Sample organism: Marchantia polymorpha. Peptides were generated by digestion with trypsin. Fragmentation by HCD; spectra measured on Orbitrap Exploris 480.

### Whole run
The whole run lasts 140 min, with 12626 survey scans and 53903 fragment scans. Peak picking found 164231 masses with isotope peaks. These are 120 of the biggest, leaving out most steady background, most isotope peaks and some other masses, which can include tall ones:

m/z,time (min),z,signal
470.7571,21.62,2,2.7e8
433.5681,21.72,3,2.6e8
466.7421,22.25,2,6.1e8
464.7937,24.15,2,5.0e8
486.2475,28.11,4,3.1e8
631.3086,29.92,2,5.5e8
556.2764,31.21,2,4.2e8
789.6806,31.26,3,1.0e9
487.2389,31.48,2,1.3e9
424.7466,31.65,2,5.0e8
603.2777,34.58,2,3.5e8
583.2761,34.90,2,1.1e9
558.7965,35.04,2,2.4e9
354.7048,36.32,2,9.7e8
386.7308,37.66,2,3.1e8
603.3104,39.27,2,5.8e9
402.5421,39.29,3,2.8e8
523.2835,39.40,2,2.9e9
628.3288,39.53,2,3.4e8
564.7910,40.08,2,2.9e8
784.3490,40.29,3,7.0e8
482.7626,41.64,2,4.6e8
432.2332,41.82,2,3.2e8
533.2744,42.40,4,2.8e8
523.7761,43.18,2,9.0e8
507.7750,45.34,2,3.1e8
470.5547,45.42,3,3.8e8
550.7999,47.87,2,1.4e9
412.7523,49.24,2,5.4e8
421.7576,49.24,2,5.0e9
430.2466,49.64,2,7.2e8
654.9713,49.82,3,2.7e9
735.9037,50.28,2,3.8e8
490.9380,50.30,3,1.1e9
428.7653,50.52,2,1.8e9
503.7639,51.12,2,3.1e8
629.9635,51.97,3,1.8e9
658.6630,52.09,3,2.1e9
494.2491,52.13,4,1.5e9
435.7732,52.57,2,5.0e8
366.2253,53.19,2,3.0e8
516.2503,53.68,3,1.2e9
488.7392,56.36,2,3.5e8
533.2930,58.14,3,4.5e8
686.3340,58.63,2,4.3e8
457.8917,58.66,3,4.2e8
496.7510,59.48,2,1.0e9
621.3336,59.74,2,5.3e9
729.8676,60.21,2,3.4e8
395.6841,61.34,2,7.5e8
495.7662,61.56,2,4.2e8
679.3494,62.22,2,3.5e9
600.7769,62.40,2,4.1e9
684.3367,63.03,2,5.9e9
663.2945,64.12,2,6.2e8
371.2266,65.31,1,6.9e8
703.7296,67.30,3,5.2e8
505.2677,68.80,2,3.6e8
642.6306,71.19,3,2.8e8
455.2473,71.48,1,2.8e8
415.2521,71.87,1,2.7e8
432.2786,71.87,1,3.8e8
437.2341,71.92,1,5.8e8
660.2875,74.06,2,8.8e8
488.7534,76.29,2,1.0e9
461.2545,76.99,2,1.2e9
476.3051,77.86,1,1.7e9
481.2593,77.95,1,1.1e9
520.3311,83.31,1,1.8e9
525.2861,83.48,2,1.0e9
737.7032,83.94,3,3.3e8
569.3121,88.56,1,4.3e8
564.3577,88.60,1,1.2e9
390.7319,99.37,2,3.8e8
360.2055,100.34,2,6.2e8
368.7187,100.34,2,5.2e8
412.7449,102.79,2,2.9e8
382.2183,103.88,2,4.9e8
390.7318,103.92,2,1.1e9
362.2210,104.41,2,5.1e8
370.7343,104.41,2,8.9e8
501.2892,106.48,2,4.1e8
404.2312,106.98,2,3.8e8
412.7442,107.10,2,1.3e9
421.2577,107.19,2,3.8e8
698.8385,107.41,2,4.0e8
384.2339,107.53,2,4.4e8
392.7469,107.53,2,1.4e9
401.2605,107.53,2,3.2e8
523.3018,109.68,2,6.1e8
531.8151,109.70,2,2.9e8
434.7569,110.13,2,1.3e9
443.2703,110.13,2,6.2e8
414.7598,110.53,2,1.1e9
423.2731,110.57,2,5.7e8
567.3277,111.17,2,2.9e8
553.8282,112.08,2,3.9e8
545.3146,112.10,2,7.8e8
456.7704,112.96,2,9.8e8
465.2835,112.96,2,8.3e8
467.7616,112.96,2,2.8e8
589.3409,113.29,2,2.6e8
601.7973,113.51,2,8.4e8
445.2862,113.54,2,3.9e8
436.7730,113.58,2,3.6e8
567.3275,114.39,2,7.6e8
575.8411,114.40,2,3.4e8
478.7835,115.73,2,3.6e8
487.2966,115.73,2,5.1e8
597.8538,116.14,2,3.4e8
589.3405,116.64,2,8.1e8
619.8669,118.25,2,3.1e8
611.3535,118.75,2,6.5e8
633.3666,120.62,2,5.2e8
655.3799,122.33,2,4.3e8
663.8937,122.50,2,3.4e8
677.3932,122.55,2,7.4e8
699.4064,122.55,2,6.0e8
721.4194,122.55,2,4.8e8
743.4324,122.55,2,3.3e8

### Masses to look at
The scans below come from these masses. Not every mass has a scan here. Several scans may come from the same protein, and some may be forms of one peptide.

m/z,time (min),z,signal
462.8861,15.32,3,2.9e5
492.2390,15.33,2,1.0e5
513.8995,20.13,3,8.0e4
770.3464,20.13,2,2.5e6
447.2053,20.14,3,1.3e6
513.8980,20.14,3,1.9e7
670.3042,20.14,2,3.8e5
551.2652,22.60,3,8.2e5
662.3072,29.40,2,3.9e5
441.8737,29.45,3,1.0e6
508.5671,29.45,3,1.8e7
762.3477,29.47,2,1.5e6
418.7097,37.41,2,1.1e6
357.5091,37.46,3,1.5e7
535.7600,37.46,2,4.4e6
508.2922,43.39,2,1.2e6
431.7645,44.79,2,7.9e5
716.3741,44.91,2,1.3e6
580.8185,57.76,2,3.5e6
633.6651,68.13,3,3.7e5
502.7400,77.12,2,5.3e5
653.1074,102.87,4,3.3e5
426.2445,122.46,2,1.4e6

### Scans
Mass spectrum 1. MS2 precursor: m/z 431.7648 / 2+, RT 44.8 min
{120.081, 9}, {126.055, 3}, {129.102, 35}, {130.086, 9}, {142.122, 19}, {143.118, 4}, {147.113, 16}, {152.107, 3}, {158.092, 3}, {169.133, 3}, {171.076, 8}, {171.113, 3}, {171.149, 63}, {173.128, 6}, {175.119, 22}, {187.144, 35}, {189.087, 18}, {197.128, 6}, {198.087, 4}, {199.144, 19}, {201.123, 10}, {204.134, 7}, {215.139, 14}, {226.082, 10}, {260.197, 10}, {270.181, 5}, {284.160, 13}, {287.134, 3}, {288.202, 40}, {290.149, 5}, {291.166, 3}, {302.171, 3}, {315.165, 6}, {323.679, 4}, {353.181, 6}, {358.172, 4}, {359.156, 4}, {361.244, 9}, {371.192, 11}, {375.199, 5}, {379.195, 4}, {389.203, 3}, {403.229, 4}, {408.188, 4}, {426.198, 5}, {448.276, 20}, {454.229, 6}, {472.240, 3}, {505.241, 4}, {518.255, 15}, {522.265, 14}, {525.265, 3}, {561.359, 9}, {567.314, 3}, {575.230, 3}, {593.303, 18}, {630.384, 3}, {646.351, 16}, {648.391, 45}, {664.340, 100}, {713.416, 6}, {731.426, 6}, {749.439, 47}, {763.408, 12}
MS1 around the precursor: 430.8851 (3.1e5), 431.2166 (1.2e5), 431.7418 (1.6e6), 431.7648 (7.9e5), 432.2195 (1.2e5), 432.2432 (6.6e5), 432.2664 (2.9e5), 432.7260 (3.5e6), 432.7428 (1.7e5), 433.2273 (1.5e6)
Best hit: ITSISTLK - confident, 99%
Fragment annotation: y1-H2O (129.102), y1-NH3 (130.086), y1 (147.113), a2 (187.144), b2-H2O (197.128), b2 (215.139), y2 (260.197), b3-H2O (284.160), b3 (302.171), y3 (361.244), internal TSIS (389.203), y4 (448.276), y5 (561.359), y6-H2O (630.384), y6 (648.391), y7-H2O (731.426), y7 (749.439)

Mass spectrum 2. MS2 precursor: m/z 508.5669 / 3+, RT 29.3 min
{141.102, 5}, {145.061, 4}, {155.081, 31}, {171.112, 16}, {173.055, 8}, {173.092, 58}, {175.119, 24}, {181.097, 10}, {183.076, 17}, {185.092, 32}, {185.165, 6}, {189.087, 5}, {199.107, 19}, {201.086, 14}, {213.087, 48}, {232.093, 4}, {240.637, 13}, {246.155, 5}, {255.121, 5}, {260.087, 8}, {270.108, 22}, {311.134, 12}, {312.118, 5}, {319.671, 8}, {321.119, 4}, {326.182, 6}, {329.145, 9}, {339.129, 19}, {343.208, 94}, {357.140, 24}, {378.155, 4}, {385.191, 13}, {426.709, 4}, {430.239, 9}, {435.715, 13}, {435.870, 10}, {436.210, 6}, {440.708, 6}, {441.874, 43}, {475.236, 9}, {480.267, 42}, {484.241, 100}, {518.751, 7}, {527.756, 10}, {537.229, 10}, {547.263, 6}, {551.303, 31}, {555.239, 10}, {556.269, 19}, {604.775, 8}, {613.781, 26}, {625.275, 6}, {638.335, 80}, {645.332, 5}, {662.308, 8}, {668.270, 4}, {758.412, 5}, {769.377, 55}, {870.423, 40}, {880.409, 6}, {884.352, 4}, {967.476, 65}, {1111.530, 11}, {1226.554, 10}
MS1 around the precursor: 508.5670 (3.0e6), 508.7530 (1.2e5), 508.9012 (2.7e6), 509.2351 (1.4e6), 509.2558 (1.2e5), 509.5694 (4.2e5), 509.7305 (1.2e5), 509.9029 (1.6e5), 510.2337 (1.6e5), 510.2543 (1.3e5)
Best hit: EAPDGSPTMSAHPAR - confident, 99%
Fragment annotation: internal GS (145.061), internal PT-CO (171.112), internal DG (173.055), a2 (173.092), y1 (175.119), internal PT-H2O (181.097), b2-H2O (183.076), internal SP (185.092), internal PT (199.107), b2 (201.086), internal PD (213.087), y4^2 (240.637), y2 (246.155), internal DGS (260.087), internal PDG (270.108), y6^2 (319.671), y3-NH3 (326.182), y3 (343.208), internal PDGS (357.140), y7^2 (385.191), y8-H2O^2 (426.709), y8^2 (435.715), y13^3 (441.874), y9-H2O^2 (475.236), y4 (480.267), y9^2 (484.241), y10-H2O^2 (518.751), y10^2 (527.756), y11-H2O^2 (547.263), y5 (551.303), internal PDGSPT (555.239), y11^2 (556.269), y12-H2O^2 (604.775), y12^2 (613.781), internal PTMSAH (625.275), y6 (638.335), y13^2 (662.308), y7 (769.377), y8 (870.423), y9 (967.476), y11 (1111.530), y12 (1226.554)

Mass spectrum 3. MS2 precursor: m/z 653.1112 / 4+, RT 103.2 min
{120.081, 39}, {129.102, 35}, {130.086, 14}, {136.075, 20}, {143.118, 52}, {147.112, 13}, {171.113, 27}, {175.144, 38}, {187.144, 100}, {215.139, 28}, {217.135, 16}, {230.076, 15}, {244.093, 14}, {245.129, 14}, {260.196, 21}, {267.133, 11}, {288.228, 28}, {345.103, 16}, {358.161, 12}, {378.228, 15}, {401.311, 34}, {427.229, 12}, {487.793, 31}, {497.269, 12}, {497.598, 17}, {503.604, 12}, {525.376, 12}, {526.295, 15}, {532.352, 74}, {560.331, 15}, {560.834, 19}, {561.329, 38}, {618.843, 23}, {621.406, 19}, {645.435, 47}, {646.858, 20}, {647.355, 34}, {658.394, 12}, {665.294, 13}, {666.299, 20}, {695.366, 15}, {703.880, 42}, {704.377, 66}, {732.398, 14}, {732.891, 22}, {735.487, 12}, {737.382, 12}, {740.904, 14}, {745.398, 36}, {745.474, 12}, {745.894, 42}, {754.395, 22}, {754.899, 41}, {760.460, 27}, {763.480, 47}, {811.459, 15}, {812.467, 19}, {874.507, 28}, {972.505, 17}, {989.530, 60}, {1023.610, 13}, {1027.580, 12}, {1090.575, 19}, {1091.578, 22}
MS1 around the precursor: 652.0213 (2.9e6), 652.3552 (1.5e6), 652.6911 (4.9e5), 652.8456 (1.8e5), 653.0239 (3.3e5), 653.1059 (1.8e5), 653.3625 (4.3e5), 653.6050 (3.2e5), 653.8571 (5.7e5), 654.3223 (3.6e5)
Best hit: no reliable match

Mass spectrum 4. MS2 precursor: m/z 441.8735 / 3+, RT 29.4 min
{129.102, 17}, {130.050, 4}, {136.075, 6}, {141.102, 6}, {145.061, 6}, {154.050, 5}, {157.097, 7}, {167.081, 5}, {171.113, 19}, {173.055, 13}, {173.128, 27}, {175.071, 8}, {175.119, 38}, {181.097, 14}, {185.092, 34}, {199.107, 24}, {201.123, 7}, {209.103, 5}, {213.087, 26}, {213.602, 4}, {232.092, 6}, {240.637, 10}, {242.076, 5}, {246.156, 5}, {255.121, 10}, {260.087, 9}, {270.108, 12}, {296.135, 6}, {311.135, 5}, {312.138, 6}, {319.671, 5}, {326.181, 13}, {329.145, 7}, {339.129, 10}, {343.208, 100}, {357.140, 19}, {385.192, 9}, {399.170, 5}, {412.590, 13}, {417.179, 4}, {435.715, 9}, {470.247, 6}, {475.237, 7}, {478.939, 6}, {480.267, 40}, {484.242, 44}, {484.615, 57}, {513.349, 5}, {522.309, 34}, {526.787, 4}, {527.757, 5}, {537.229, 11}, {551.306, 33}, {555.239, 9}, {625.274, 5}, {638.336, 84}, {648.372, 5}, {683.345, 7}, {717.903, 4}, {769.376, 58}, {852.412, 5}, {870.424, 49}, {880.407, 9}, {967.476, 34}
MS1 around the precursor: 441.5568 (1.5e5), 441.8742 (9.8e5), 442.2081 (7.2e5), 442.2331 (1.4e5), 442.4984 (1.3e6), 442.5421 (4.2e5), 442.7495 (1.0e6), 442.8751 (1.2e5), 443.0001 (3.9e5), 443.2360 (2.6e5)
Relative to scan 2, the neutral mass is about 200.08 Da lighter. The two peak together, so the shorter may have broken off the longer in the ion source. Recurring here: scan 2's y6^2, y7, y7^2, y8, y8^2, y9, y9^2 and y10^2.
Best hit: PDGSPTMSAHPAR - confident, 99%
Fragment annotation: internal GS (145.061), internal PT-CO (171.113), internal DG (173.055), y1 (175.119), internal PT-H2O (181.097), a2 (185.092), internal PT (199.107), internal AH (209.103), b2 (213.087), y4^2 (240.637), internal DGS-H2O (242.076), y2 (246.156), internal DGS (260.087), b3 (270.108), internal SAH (296.135), y6^2 (319.671), y3-NH3 (326.181), a4 (329.145), b4-H2O (339.129), y3 (343.208), b4 (357.140), y7^2 (385.192), internal SPTM (417.179), y8^2 (435.715), y9-H2O^2 (475.237), y4 (480.267), y9^2 (484.242), y10^2 (527.757), b6-H2O (537.229), y5 (551.306), b6 (555.239), internal PTMSAH (625.274), y6 (638.336), y7 (769.376), y8-H2O (852.412), y8 (870.424), y9 (967.476)

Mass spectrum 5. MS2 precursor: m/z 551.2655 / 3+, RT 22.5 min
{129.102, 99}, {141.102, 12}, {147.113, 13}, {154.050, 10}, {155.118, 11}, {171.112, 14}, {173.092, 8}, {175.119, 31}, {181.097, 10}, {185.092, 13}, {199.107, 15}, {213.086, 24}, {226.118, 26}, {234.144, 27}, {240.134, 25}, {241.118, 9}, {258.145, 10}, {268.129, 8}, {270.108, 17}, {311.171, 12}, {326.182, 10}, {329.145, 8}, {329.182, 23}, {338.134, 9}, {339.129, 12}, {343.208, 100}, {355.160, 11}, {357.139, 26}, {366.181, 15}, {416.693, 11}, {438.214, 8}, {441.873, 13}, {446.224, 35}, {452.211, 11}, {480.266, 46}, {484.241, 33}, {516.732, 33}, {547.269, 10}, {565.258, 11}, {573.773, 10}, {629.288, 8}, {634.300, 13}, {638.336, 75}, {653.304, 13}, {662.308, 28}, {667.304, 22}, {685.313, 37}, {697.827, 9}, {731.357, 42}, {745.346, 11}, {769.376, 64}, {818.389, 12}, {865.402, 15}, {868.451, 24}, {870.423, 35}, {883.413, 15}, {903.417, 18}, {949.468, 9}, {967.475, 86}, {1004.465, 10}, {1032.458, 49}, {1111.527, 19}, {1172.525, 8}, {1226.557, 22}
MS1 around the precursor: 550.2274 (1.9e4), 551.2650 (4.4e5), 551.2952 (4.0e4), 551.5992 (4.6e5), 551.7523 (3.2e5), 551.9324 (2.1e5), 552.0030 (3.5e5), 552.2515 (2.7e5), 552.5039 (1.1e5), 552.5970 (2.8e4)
Relative to scan 2, the neutral mass is about 128.10 Da heavier. Shared peaks include that scan's y7, y8, y9, y9^2, y11, y12, y13^2 and y13^3. Moved by the same mass: that scan's b2 to 329.182 (b3 here).
Best hit: KEAPDGSPTMSAHPAR - confident, 99%
Fragment annotation: internal PT-CO (171.112), y1 (175.119), internal PT-H2O (181.097), internal SP (185.092), internal PT (199.107), internal PD (213.086), b2-H2O (240.134), b2-NH3 (241.118), b2 (258.145), internal PDG (270.108), b3-H2O (311.171), y3-NH3 (326.182), b3 (329.182), y3 (343.208), internal PDGS (357.139), y13^3 (441.873), y4 (480.266), y9^2 (484.241), y6 (638.336), y13-H2O^2 (653.304), y13^2 (662.308), b7-H2O (667.304), b7 (685.313), y14^2 (697.827), y7 (769.376), b9-H2O (865.402), y8 (870.423), b9 (883.413), y9-H2O (949.468), y9 (967.475), y11 (1111.527), b12 (1172.525), y12 (1226.557)
Further peaks fit a co-eluting peptide: KRTDEDSAEPQESPSTPDSK, 4+, precursor 551.75. Ions: y1 (147.113), y2 (234.144), y4 (446.224), y5 (547.269), y6 (634.300), y7 (731.357), b6 (745.346), y8 (818.389), b8 (903.417), b9 (1032.458)

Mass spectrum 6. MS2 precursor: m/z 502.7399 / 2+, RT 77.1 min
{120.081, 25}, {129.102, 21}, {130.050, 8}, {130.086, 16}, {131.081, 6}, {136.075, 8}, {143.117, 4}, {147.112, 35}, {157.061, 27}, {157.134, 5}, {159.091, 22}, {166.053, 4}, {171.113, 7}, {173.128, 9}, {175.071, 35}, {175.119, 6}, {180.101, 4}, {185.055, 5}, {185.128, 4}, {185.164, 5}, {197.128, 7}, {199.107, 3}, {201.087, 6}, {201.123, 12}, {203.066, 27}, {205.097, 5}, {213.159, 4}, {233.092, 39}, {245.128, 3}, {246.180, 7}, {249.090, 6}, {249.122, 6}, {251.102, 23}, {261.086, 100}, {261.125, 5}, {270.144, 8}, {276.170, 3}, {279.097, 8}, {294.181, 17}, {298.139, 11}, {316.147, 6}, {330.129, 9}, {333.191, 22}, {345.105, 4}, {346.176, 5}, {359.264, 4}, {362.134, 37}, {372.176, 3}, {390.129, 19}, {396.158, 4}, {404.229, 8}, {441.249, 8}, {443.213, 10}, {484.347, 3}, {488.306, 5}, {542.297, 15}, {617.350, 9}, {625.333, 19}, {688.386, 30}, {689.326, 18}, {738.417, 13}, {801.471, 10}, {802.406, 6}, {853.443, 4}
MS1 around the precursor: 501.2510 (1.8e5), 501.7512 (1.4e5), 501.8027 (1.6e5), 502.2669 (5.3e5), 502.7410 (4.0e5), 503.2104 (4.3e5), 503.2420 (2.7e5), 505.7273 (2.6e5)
Best hit: SDIM[Oxidation]TFFK - confident, 99%
Fragment annotation: F immonium (120.081), y1-H2O (129.102), y1-NH3 (130.086), y1 (147.112), a2 (175.071), b2-H2O (185.055), b2 (203.066), y2-H2O (276.170), y2 (294.181), b3-H2O (298.139), b3 (316.147), internal M[Oxidation]TF (396.158), y3 (441.249), y4 (542.297), y5-CH4SO (625.333), y5 (689.326), y6-CH4SO (738.417), y7-CH4SO (853.443)
Further peaks fit a co-eluting peptide: DSLAEELVK, 2+, precursor 502.27. Ions: y2 (246.180), y3 (359.264), y4 (488.306), y5 (617.350), y6 (688.386), y7 (801.471)

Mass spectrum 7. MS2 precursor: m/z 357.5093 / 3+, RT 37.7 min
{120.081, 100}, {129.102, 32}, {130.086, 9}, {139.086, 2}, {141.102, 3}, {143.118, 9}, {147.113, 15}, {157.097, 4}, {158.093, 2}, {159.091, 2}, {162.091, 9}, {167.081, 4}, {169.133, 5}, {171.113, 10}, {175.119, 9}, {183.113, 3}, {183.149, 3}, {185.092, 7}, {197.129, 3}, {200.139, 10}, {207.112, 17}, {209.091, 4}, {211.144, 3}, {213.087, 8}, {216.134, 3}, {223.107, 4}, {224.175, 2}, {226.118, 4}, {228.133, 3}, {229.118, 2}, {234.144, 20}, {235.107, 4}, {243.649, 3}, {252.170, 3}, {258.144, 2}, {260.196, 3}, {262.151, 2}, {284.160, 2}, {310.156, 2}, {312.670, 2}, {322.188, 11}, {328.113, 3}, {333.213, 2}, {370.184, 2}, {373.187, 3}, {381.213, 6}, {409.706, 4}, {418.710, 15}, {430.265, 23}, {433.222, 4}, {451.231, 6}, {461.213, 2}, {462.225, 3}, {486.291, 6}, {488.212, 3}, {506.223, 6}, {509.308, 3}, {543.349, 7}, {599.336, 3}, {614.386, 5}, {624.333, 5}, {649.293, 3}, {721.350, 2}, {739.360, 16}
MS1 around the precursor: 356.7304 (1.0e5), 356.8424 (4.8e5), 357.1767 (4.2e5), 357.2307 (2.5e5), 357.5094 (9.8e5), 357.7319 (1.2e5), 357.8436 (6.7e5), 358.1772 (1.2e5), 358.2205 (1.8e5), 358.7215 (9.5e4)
Best hit: FSPDDKFSK - confident, 99%
Fragment annotation: F immonium (120.081), y1-H2O (129.102), y1-NH3 (130.086), y1 (147.113), internal SP-CO (157.097), internal SP-H2O (167.081), internal SP (185.092), a2 (207.112), internal PD (213.087), y2-H2O (216.134), y2 (234.144), b2 (235.107), y5^2 (312.670), internal PDD (328.113), y6^2 (370.184), y3 (381.213), y7-H2O^2 (409.706), y7^2 (418.710), y8^2 (462.225), internal DDKF (506.223), y4 (509.308), y5 (624.333), y6-H2O (721.350), y6 (739.360)

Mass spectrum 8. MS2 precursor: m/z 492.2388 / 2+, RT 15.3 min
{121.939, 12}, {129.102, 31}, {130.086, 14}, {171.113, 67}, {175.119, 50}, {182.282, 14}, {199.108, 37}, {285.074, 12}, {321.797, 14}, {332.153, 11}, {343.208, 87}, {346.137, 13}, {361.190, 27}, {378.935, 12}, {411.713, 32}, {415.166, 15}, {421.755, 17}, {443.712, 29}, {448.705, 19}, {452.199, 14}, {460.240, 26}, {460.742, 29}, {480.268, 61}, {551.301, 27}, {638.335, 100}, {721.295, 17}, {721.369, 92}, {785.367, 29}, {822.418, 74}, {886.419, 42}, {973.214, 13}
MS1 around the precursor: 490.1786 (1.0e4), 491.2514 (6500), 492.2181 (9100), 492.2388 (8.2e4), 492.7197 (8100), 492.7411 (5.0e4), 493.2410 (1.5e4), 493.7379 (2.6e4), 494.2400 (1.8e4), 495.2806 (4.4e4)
Compared with scan 4, the neutral mass is about 340.14 Da lighter. Shared peaks include scan 4's y1, y3, y4, y5 and y6.
Best hit: PTM[Oxidation]SAHPAR - confident, 99%
Fragment annotation: a2 (171.113), y1 (175.119), b2 (199.108), y3 (343.208), b3 (346.137), y8-CH4SO^2 (411.713), b4-H2O (415.166), y8^2 (443.712), p-CH4SO^2 (460.240), p-CH4SO^2+i (460.742), y4 (480.268), y5 (551.301), y6 (638.335), y7-CH4SO (721.369), y7 (785.367), y8-CH4SO (822.418), y8 (886.419)

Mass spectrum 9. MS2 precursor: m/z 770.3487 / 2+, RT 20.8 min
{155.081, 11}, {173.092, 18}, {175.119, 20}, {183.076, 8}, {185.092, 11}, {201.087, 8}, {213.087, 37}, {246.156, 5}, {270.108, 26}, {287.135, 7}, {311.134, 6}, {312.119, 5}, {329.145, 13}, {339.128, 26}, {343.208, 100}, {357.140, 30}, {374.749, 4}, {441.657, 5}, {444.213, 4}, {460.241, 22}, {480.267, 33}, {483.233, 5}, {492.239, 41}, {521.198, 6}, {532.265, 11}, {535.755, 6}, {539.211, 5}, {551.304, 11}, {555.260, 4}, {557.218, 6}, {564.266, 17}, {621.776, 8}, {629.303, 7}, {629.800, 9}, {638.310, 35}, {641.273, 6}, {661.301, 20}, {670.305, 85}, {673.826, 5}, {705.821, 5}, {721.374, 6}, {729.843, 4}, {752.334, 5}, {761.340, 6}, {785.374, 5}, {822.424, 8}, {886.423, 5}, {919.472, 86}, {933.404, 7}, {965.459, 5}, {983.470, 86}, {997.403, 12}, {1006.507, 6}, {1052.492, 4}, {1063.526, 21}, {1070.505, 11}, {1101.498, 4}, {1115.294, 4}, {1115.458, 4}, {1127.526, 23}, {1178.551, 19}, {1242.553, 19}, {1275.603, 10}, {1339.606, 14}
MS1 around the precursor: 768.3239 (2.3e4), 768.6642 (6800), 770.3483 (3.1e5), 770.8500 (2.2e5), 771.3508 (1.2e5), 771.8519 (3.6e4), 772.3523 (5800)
Compared with scan 2, this peptide measures about 16.00 Da heavier. The peaks in common include that scan's b2, y1, y2, y3, y4 and y5. Shifted by that mass, divided by the ion's charge: scan 2's y7 to 785.374, y8 to 886.423, y9 to 983.470, y9^2 to 492.239, y10^2 to 535.755.
Best hit: EAPDGSPTM[Oxidation]SAHPAR - confident, 99%
Fragment annotation: a2 (173.092), y1 (175.119), b2-H2O (183.076), internal SP (185.092), b2 (201.087), internal PD (213.087), y2 (246.156), internal PDG (270.108), y3 (343.208), internal PDGS (357.140), y9-CH4SO^2 (460.241), y4 (480.267), y9-H2O^2 (483.233), y9^2 (492.239), y11-CH4SO^2 (532.265), y10^2 (535.755), b6-H2O (539.211), y5 (551.304), y11-H2O^2 (555.260), b6 (557.218), y11^2 (564.266), y12^2 (621.776), y13-CH4SO^2 (638.310), internal PTM[Oxidation]SAH (641.273), y13-H2O^2 (661.301), y13^2 (670.305), y14-CH4SO^2 (673.826), y14^2 (705.821), y7-CH4SO (721.374), p-H2O^2 (761.340), y7 (785.374), y8-CH4SO (822.424), y8 (886.423), y9-CH4SO (919.472), y9-H2O (965.459), y9 (983.470), y10-CH4SO (1006.507), y10-H2O (1052.492), y11-CH4SO (1063.526), y10 (1070.505), y11 (1127.526), y12-CH4SO (1178.551), y12 (1242.553), y13-CH4SO (1275.603), y13 (1339.606)

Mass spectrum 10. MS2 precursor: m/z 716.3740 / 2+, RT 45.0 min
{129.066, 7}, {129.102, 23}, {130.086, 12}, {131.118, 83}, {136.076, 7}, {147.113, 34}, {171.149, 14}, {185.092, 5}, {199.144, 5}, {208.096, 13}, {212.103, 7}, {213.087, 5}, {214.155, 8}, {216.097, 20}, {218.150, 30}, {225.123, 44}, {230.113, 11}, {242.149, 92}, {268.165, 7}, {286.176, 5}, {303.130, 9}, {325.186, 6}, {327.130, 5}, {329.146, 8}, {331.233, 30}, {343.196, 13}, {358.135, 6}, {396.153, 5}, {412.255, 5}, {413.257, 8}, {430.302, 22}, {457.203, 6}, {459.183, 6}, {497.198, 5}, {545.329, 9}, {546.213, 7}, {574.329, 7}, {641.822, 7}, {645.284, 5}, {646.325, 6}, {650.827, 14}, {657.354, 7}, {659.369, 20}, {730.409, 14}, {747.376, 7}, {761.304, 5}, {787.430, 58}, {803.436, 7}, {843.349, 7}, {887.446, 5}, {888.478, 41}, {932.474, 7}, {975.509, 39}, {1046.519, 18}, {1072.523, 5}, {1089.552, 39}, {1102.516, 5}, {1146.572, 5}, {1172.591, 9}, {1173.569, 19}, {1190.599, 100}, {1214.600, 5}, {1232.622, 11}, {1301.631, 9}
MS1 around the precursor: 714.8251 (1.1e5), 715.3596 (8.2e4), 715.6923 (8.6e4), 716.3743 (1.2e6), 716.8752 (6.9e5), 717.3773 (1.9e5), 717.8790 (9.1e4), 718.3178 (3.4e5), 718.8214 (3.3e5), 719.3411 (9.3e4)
Best hit: LQTNSTGANDVLAK - confident, 99%
Fragment annotation: internal GA (129.066), y1-H2O (129.102), y1-NH3 (130.086), y1 (147.113), internal QT-H2O (212.103), a2 (214.155), internal TN (216.097), y2 (218.150), b2-NH3 (225.123), internal QT (230.113), b2 (242.149), internal TNS (303.130), b3-H2O (325.186), internal NDV (329.146), y3 (331.233), b3 (343.196), internal GAND (358.135), y4 (430.302), y5 (545.329), y13-H2O^2 (650.827), y6 (659.369), y7 (730.409), y8 (787.430), y9 (888.478), y10 (975.509), y11-NH3 (1072.523), y11 (1089.552), y12-H2O (1172.591), y12-NH3 (1173.569), y12 (1190.599), b12 (1214.600), y13-NH3 (1301.631)

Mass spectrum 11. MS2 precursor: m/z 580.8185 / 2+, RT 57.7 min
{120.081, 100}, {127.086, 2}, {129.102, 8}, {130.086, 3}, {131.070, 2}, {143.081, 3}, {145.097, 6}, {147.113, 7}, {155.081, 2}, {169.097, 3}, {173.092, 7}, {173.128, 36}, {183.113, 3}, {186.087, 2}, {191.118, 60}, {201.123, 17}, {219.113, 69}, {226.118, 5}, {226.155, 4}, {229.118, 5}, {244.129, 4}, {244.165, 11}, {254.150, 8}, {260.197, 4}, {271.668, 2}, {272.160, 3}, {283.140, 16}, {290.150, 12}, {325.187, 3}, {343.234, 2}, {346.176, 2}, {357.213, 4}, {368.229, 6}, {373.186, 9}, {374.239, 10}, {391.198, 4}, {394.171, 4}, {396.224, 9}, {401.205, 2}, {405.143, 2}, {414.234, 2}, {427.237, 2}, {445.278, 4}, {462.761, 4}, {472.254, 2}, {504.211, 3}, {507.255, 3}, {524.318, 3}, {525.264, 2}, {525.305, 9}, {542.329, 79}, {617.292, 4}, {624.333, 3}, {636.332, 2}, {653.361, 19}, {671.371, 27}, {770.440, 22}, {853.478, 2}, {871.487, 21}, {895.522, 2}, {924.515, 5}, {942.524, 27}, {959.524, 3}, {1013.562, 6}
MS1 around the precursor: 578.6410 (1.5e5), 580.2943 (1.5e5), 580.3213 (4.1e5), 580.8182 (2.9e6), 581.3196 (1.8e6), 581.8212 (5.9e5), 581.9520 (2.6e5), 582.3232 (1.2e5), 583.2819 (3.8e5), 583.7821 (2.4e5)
Best hit: FAATVEPANLK - confident, 99%
Fragment annotation: F immonium (120.081), y1-H2O (129.102), y1-NH3 (130.086), internal AA (143.081), internal AT-CO (145.097), y1 (147.113), internal AT-H2O (155.081), internal PA (169.097), internal AT (173.092), internal TV-CO (173.128), internal TV-H2O (183.113), internal AN (186.087), a2 (191.118), internal TV (201.123), b2 (219.113), internal AAT-H2O (226.118), internal VE (229.118), internal AAT (244.129), internal ATV-H2O (254.150), y2 (260.197), y5^2 (271.668), internal ATV (272.160), internal PAN (283.140), b3 (290.150), y3-NH3 (357.213), b4-H2O (373.186), y3 (374.239), b4 (391.198), internal PANL (396.224), internal ATVE (401.205), y8-H2O^2 (427.237), y4 (445.278), y9-H2O^2 (462.761), b5-H2O (472.254), y5-NH3 (525.305), y5 (542.329), y6-H2O (653.361), y6 (671.371), y7 (770.440), y8-H2O (853.478), y8 (871.487), y9-H2O (924.515), y9 (942.524), y10 (1013.562)

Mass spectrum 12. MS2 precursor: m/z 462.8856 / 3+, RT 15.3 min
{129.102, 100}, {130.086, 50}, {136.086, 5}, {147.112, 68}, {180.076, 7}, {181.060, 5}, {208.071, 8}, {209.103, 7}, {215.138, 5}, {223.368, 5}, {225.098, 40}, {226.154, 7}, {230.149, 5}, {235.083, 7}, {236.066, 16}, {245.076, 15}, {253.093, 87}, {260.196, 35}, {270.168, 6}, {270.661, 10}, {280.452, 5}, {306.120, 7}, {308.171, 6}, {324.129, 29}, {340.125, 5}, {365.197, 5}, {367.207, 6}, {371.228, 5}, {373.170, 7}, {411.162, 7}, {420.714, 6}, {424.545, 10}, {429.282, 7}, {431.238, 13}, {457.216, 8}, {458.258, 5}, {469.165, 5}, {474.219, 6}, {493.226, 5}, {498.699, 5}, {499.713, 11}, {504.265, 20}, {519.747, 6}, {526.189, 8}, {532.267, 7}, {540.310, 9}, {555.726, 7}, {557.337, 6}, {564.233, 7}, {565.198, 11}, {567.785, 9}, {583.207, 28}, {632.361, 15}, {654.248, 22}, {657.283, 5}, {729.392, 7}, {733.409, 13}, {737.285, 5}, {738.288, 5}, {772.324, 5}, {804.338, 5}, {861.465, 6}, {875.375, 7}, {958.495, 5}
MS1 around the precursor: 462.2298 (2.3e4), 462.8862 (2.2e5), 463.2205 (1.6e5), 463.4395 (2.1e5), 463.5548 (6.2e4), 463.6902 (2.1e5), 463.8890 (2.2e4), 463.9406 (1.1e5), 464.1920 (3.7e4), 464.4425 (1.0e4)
Best hit: DHASDGATKDEIK - confident, 99%
Fragment annotation: y1-H2O (129.102), y1-NH3 (130.086), y1 (147.112), internal HA (209.103), a2 (225.098), internal TK (230.149), b2-H2O (235.083), internal DE (245.076), b2 (253.093), y2 (260.196), b3-H2O (306.120), y5-NH3^2 (308.171), b3 (324.129), y6^2 (367.207), y3-H2O (371.228), internal KDE (373.170), b4 (411.162), y12^3 (424.545), y8^2 (431.238), p-NH3^3 (457.216), internal TKDE (474.219), b10^2 (499.713), y4 (504.265), b5 (526.189), y10^2 (532.267), b11^2 (564.233), b6-H2O (565.198), y11^2 (567.785), b6 (583.207), y5 (632.361), b7 (654.248), y6 (733.409), b8-H2O (737.285), y8 (861.465)

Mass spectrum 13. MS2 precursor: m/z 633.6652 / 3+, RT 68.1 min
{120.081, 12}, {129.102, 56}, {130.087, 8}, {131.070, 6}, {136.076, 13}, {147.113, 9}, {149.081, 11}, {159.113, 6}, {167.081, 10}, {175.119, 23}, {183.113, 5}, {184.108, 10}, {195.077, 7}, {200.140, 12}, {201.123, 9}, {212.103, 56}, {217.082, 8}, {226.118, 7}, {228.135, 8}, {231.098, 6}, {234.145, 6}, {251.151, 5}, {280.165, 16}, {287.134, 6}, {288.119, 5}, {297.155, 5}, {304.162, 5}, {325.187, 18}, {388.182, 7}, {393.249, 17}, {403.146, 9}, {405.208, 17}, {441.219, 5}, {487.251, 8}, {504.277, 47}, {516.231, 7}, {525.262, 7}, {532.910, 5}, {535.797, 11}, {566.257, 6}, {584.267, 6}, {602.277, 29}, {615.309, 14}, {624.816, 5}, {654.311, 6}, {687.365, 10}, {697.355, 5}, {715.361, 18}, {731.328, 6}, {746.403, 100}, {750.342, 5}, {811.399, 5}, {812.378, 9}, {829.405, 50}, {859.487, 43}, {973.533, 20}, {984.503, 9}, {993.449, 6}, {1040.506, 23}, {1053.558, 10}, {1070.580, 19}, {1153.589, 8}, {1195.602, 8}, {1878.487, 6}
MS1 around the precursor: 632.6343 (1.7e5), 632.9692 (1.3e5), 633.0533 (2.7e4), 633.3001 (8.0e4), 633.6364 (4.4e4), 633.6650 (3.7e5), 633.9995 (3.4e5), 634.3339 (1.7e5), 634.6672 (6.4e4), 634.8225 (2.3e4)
Best hit: AKSEADINPNLIEVTER - confident, 98%
Fragment annotation: y1 (175.119), b2-NH3 (183.113), internal NP-CO (184.108), b2 (200.140), internal VT (201.123), internal NP (212.103), internal SE (217.082), internal IN (228.135), internal TE (231.098), y2-NH3 (287.134), internal SEA (288.119), y2 (304.162), internal INP (325.187), y3-NH3 (388.182), internal SEAD (403.146), y3 (405.208), b5 (487.251), y4 (504.277), y9^2 (535.797), b6-H2O (584.267), b6 (602.277), y5-H2O (615.309), a7 (687.365), b7-H2O (697.355), b7 (715.361), y6 (746.403), b8-H2O (811.399), b8-NH3 (812.378), b8 (829.405), y7 (859.487), y8 (973.533), b10 (1040.506), y9-NH3 (1053.558), y9 (1070.580), b11 (1153.589)

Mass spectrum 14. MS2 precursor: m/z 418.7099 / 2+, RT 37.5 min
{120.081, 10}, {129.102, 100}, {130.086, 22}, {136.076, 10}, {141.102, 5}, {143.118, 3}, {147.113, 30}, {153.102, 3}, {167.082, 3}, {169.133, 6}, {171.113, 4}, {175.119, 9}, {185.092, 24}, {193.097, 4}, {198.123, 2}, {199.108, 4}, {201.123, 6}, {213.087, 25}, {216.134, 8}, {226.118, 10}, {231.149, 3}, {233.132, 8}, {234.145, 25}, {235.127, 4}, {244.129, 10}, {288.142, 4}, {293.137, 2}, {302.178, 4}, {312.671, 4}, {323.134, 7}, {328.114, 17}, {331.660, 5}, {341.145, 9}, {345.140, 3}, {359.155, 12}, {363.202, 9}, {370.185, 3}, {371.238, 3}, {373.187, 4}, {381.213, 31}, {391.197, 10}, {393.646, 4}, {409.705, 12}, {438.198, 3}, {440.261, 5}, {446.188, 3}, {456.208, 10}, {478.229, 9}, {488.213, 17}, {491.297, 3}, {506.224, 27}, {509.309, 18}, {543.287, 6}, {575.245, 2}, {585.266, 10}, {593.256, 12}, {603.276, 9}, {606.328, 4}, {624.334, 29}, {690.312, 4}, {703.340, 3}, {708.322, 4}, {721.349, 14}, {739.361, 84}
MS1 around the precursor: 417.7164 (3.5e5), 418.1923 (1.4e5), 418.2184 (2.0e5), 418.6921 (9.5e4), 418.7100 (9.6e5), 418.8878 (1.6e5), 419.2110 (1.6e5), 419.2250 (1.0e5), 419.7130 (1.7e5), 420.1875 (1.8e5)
Relative to scan 7, this peptide measures about 234.10 Da lighter. Shared peaks include that scan's y1, y2, y3, y4, y5, y5^2, y6 and y6^2.
Best hit: PDDKFSK - confident, 99%
Fragment annotation: F immonium (120.081), y1-H2O (129.102), y1-NH3 (130.086), y1 (147.113), a2 (185.092), b2 (213.087), y2-H2O (216.134), y2 (234.145), internal DK (244.129), b5-H2O^2 (293.137), y5^2 (312.671), b3 (328.114), internal DDK (359.155), y3-H2O (363.202), y6^2 (370.185), y3 (381.213), internal DKF (391.197), p-H2O^2 (409.705), b4-H2O (438.198), b4 (456.208), internal DKFS (478.229), y4-H2O (491.297), internal DDKF (506.224), y4 (509.309), b5-H2O (585.266), b5 (603.276), y5-H2O (606.328), y5 (624.334), b6 (690.312), y6-H2O (721.349), y6 (739.361)

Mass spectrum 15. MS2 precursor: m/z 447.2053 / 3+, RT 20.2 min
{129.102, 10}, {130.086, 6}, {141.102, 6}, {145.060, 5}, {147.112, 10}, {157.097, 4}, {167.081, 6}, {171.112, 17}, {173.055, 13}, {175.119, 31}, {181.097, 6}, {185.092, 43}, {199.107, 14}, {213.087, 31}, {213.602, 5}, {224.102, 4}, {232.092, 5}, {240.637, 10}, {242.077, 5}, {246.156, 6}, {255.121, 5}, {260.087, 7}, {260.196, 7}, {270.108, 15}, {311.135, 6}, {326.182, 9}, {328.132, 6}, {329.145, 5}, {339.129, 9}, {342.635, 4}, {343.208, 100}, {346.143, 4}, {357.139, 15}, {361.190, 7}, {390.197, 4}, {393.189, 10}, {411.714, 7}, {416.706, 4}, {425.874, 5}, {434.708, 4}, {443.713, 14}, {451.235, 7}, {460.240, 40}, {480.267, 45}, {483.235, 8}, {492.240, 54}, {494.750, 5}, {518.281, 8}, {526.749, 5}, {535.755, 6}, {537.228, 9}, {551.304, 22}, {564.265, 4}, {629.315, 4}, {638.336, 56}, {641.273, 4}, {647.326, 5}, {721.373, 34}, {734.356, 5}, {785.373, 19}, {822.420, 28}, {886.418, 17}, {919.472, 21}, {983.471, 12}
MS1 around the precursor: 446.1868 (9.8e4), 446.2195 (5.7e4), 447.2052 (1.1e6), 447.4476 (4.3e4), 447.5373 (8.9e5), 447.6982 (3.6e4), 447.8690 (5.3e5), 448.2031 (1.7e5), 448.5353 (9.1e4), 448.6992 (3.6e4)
Compared with scan 4, this peptide measures about 16.00 Da heavier. Shared peaks include scan 4's b4, y1, y2, y3, y4, y4^2, y5 and y6. Shifted by that mass, divided by the ion's charge: that scan's y7 to 785.373, y7^2 to 393.189, y8 to 886.418, y8^2 to 443.713, y9 to 983.471.
Best hit: PDGSPTM[Oxidation]SAHPAR - confident, 99%
Fragment annotation: internal GS (145.060), internal PT-CO (171.112), internal DG (173.055), y1 (175.119), internal PT-H2O (181.097), a2 (185.092), internal PT (199.107), b2 (213.087), y4^2 (240.637), internal DGS-H2O (242.077), y2 (246.156), internal DGS (260.087), b3 (270.108), y3-NH3 (326.182), internal PTM[Oxidation]-H2O (328.132), a4 (329.145), b4-H2O (339.129), y3 (343.208), internal PTM[Oxidation] (346.143), b4 (357.139), y7-CH4SO^2 (361.190), y7^2 (393.189), y8-CH4SO^2 (411.714), p-CH4SO^3 (425.874), y8-H2O^2 (434.708), y8^2 (443.713), y9-CH4SO^2 (460.240), y4 (480.267), y9-H2O^2 (483.235), y9^2 (492.240), y10-H2O^2 (526.749), y10^2 (535.755), b6-H2O (537.228), y5 (551.304), y11^2 (564.265), y6 (638.336), internal PTM[Oxidation]SAH (641.273), y7-CH4SO (721.373), y7 (785.373), y8-CH4SO (822.420), y8 (886.418), y9-CH4SO (919.472), y9 (983.471)

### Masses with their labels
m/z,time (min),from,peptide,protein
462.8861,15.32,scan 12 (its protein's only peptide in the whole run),DHASDGATKDEIK,Multiple myeloma tumor-associated protein 2-like N-terminal domain-containing protein (A0AAF6B619) (rests on one peptide)
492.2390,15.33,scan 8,PTM[Oxidation]SAHPAR,Nucleolar protein 10 (A0A2R6WKJ1)
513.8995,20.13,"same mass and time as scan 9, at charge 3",EAPDGSPTM[Oxidation]SAHPAR,Nucleolar protein 10 (A0A2R6WKJ1)
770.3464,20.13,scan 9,EAPDGSPTM[Oxidation]SAHPAR,Nucleolar protein 10 (A0A2R6WKJ1)
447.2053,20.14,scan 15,PDGSPTM[Oxidation]SAHPAR,Nucleolar protein 10 (A0A2R6WKJ1)
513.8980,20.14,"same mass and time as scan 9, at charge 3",EAPDGSPTM[Oxidation]SAHPAR,Nucleolar protein 10 (A0A2R6WKJ1)
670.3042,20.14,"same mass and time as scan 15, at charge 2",PDGSPTM[Oxidation]SAHPAR,Nucleolar protein 10 (A0A2R6WKJ1)
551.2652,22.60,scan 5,KEAPDGSPTMSAHPAR,Nucleolar protein 10 (A0A2R6WKJ1)
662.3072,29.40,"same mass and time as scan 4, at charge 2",PDGSPTMSAHPAR,Nucleolar protein 10 (A0A2R6WKJ1)
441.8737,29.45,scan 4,PDGSPTMSAHPAR,Nucleolar protein 10 (A0A2R6WKJ1)
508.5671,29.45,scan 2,EAPDGSPTMSAHPAR,Nucleolar protein 10 (A0A2R6WKJ1)
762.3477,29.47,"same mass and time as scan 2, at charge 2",EAPDGSPTMSAHPAR,Nucleolar protein 10 (A0A2R6WKJ1)
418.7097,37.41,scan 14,PDDKFSK,Nucleolar protein 10 (A0A2R6WKJ1)
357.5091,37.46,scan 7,FSPDDKFSK,Nucleolar protein 10 (A0A2R6WKJ1)
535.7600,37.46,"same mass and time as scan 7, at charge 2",FSPDDKFSK,Nucleolar protein 10 (A0A2R6WKJ1)
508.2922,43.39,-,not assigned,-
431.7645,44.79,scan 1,ITSISTLK,Uncharacterized protein (A0A176WE89)
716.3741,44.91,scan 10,LQTNSTGANDVLAK,Uncharacterized protein (A0A176WE89)
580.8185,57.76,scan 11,FAATVEPANLK,Phosphatase PP2A regulatory subunit A/Splicing factor 3B subunit 1-like HEAT repeat domain-containing protein (A0A176WKD2)
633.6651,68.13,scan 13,AKSEADINPNLIEVTER,Uncharacterized protein (A0A176WE89)
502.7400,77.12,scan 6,SDIM[Oxidation]TFFK,Phosphatase PP2A regulatory subunit A/Splicing factor 3B subunit 1-like HEAT repeat domain-containing protein (A0A176WKD2)
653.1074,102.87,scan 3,not assigned,-
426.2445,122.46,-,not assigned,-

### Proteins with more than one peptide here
- Scans 1, 10 and 13: 3 peptides of Uncharacterized protein (AXG93_2018s1200, A0A176WE89). These scans cover residues 96-109, 285-292 and 378-394 of its 698 residues.
- Scans 2, 4, 5, 7, 8, 9, 14 and 15: 6 peptides of Nucleolar protein 10 (MARPO_0081s0079, A0A2R6WKJ1). These scans cover residues 19-43 of its 64 residues.
- Scans 6 and 11: 2 peptides of Phosphatase PP2A regulatory subunit A/Splicing factor 3B subunit 1-like HEAT repeat domain-containing protein (AXG93_4019s1070, A0A176WKD2). These scans cover residues 287-305 of its 683 residues.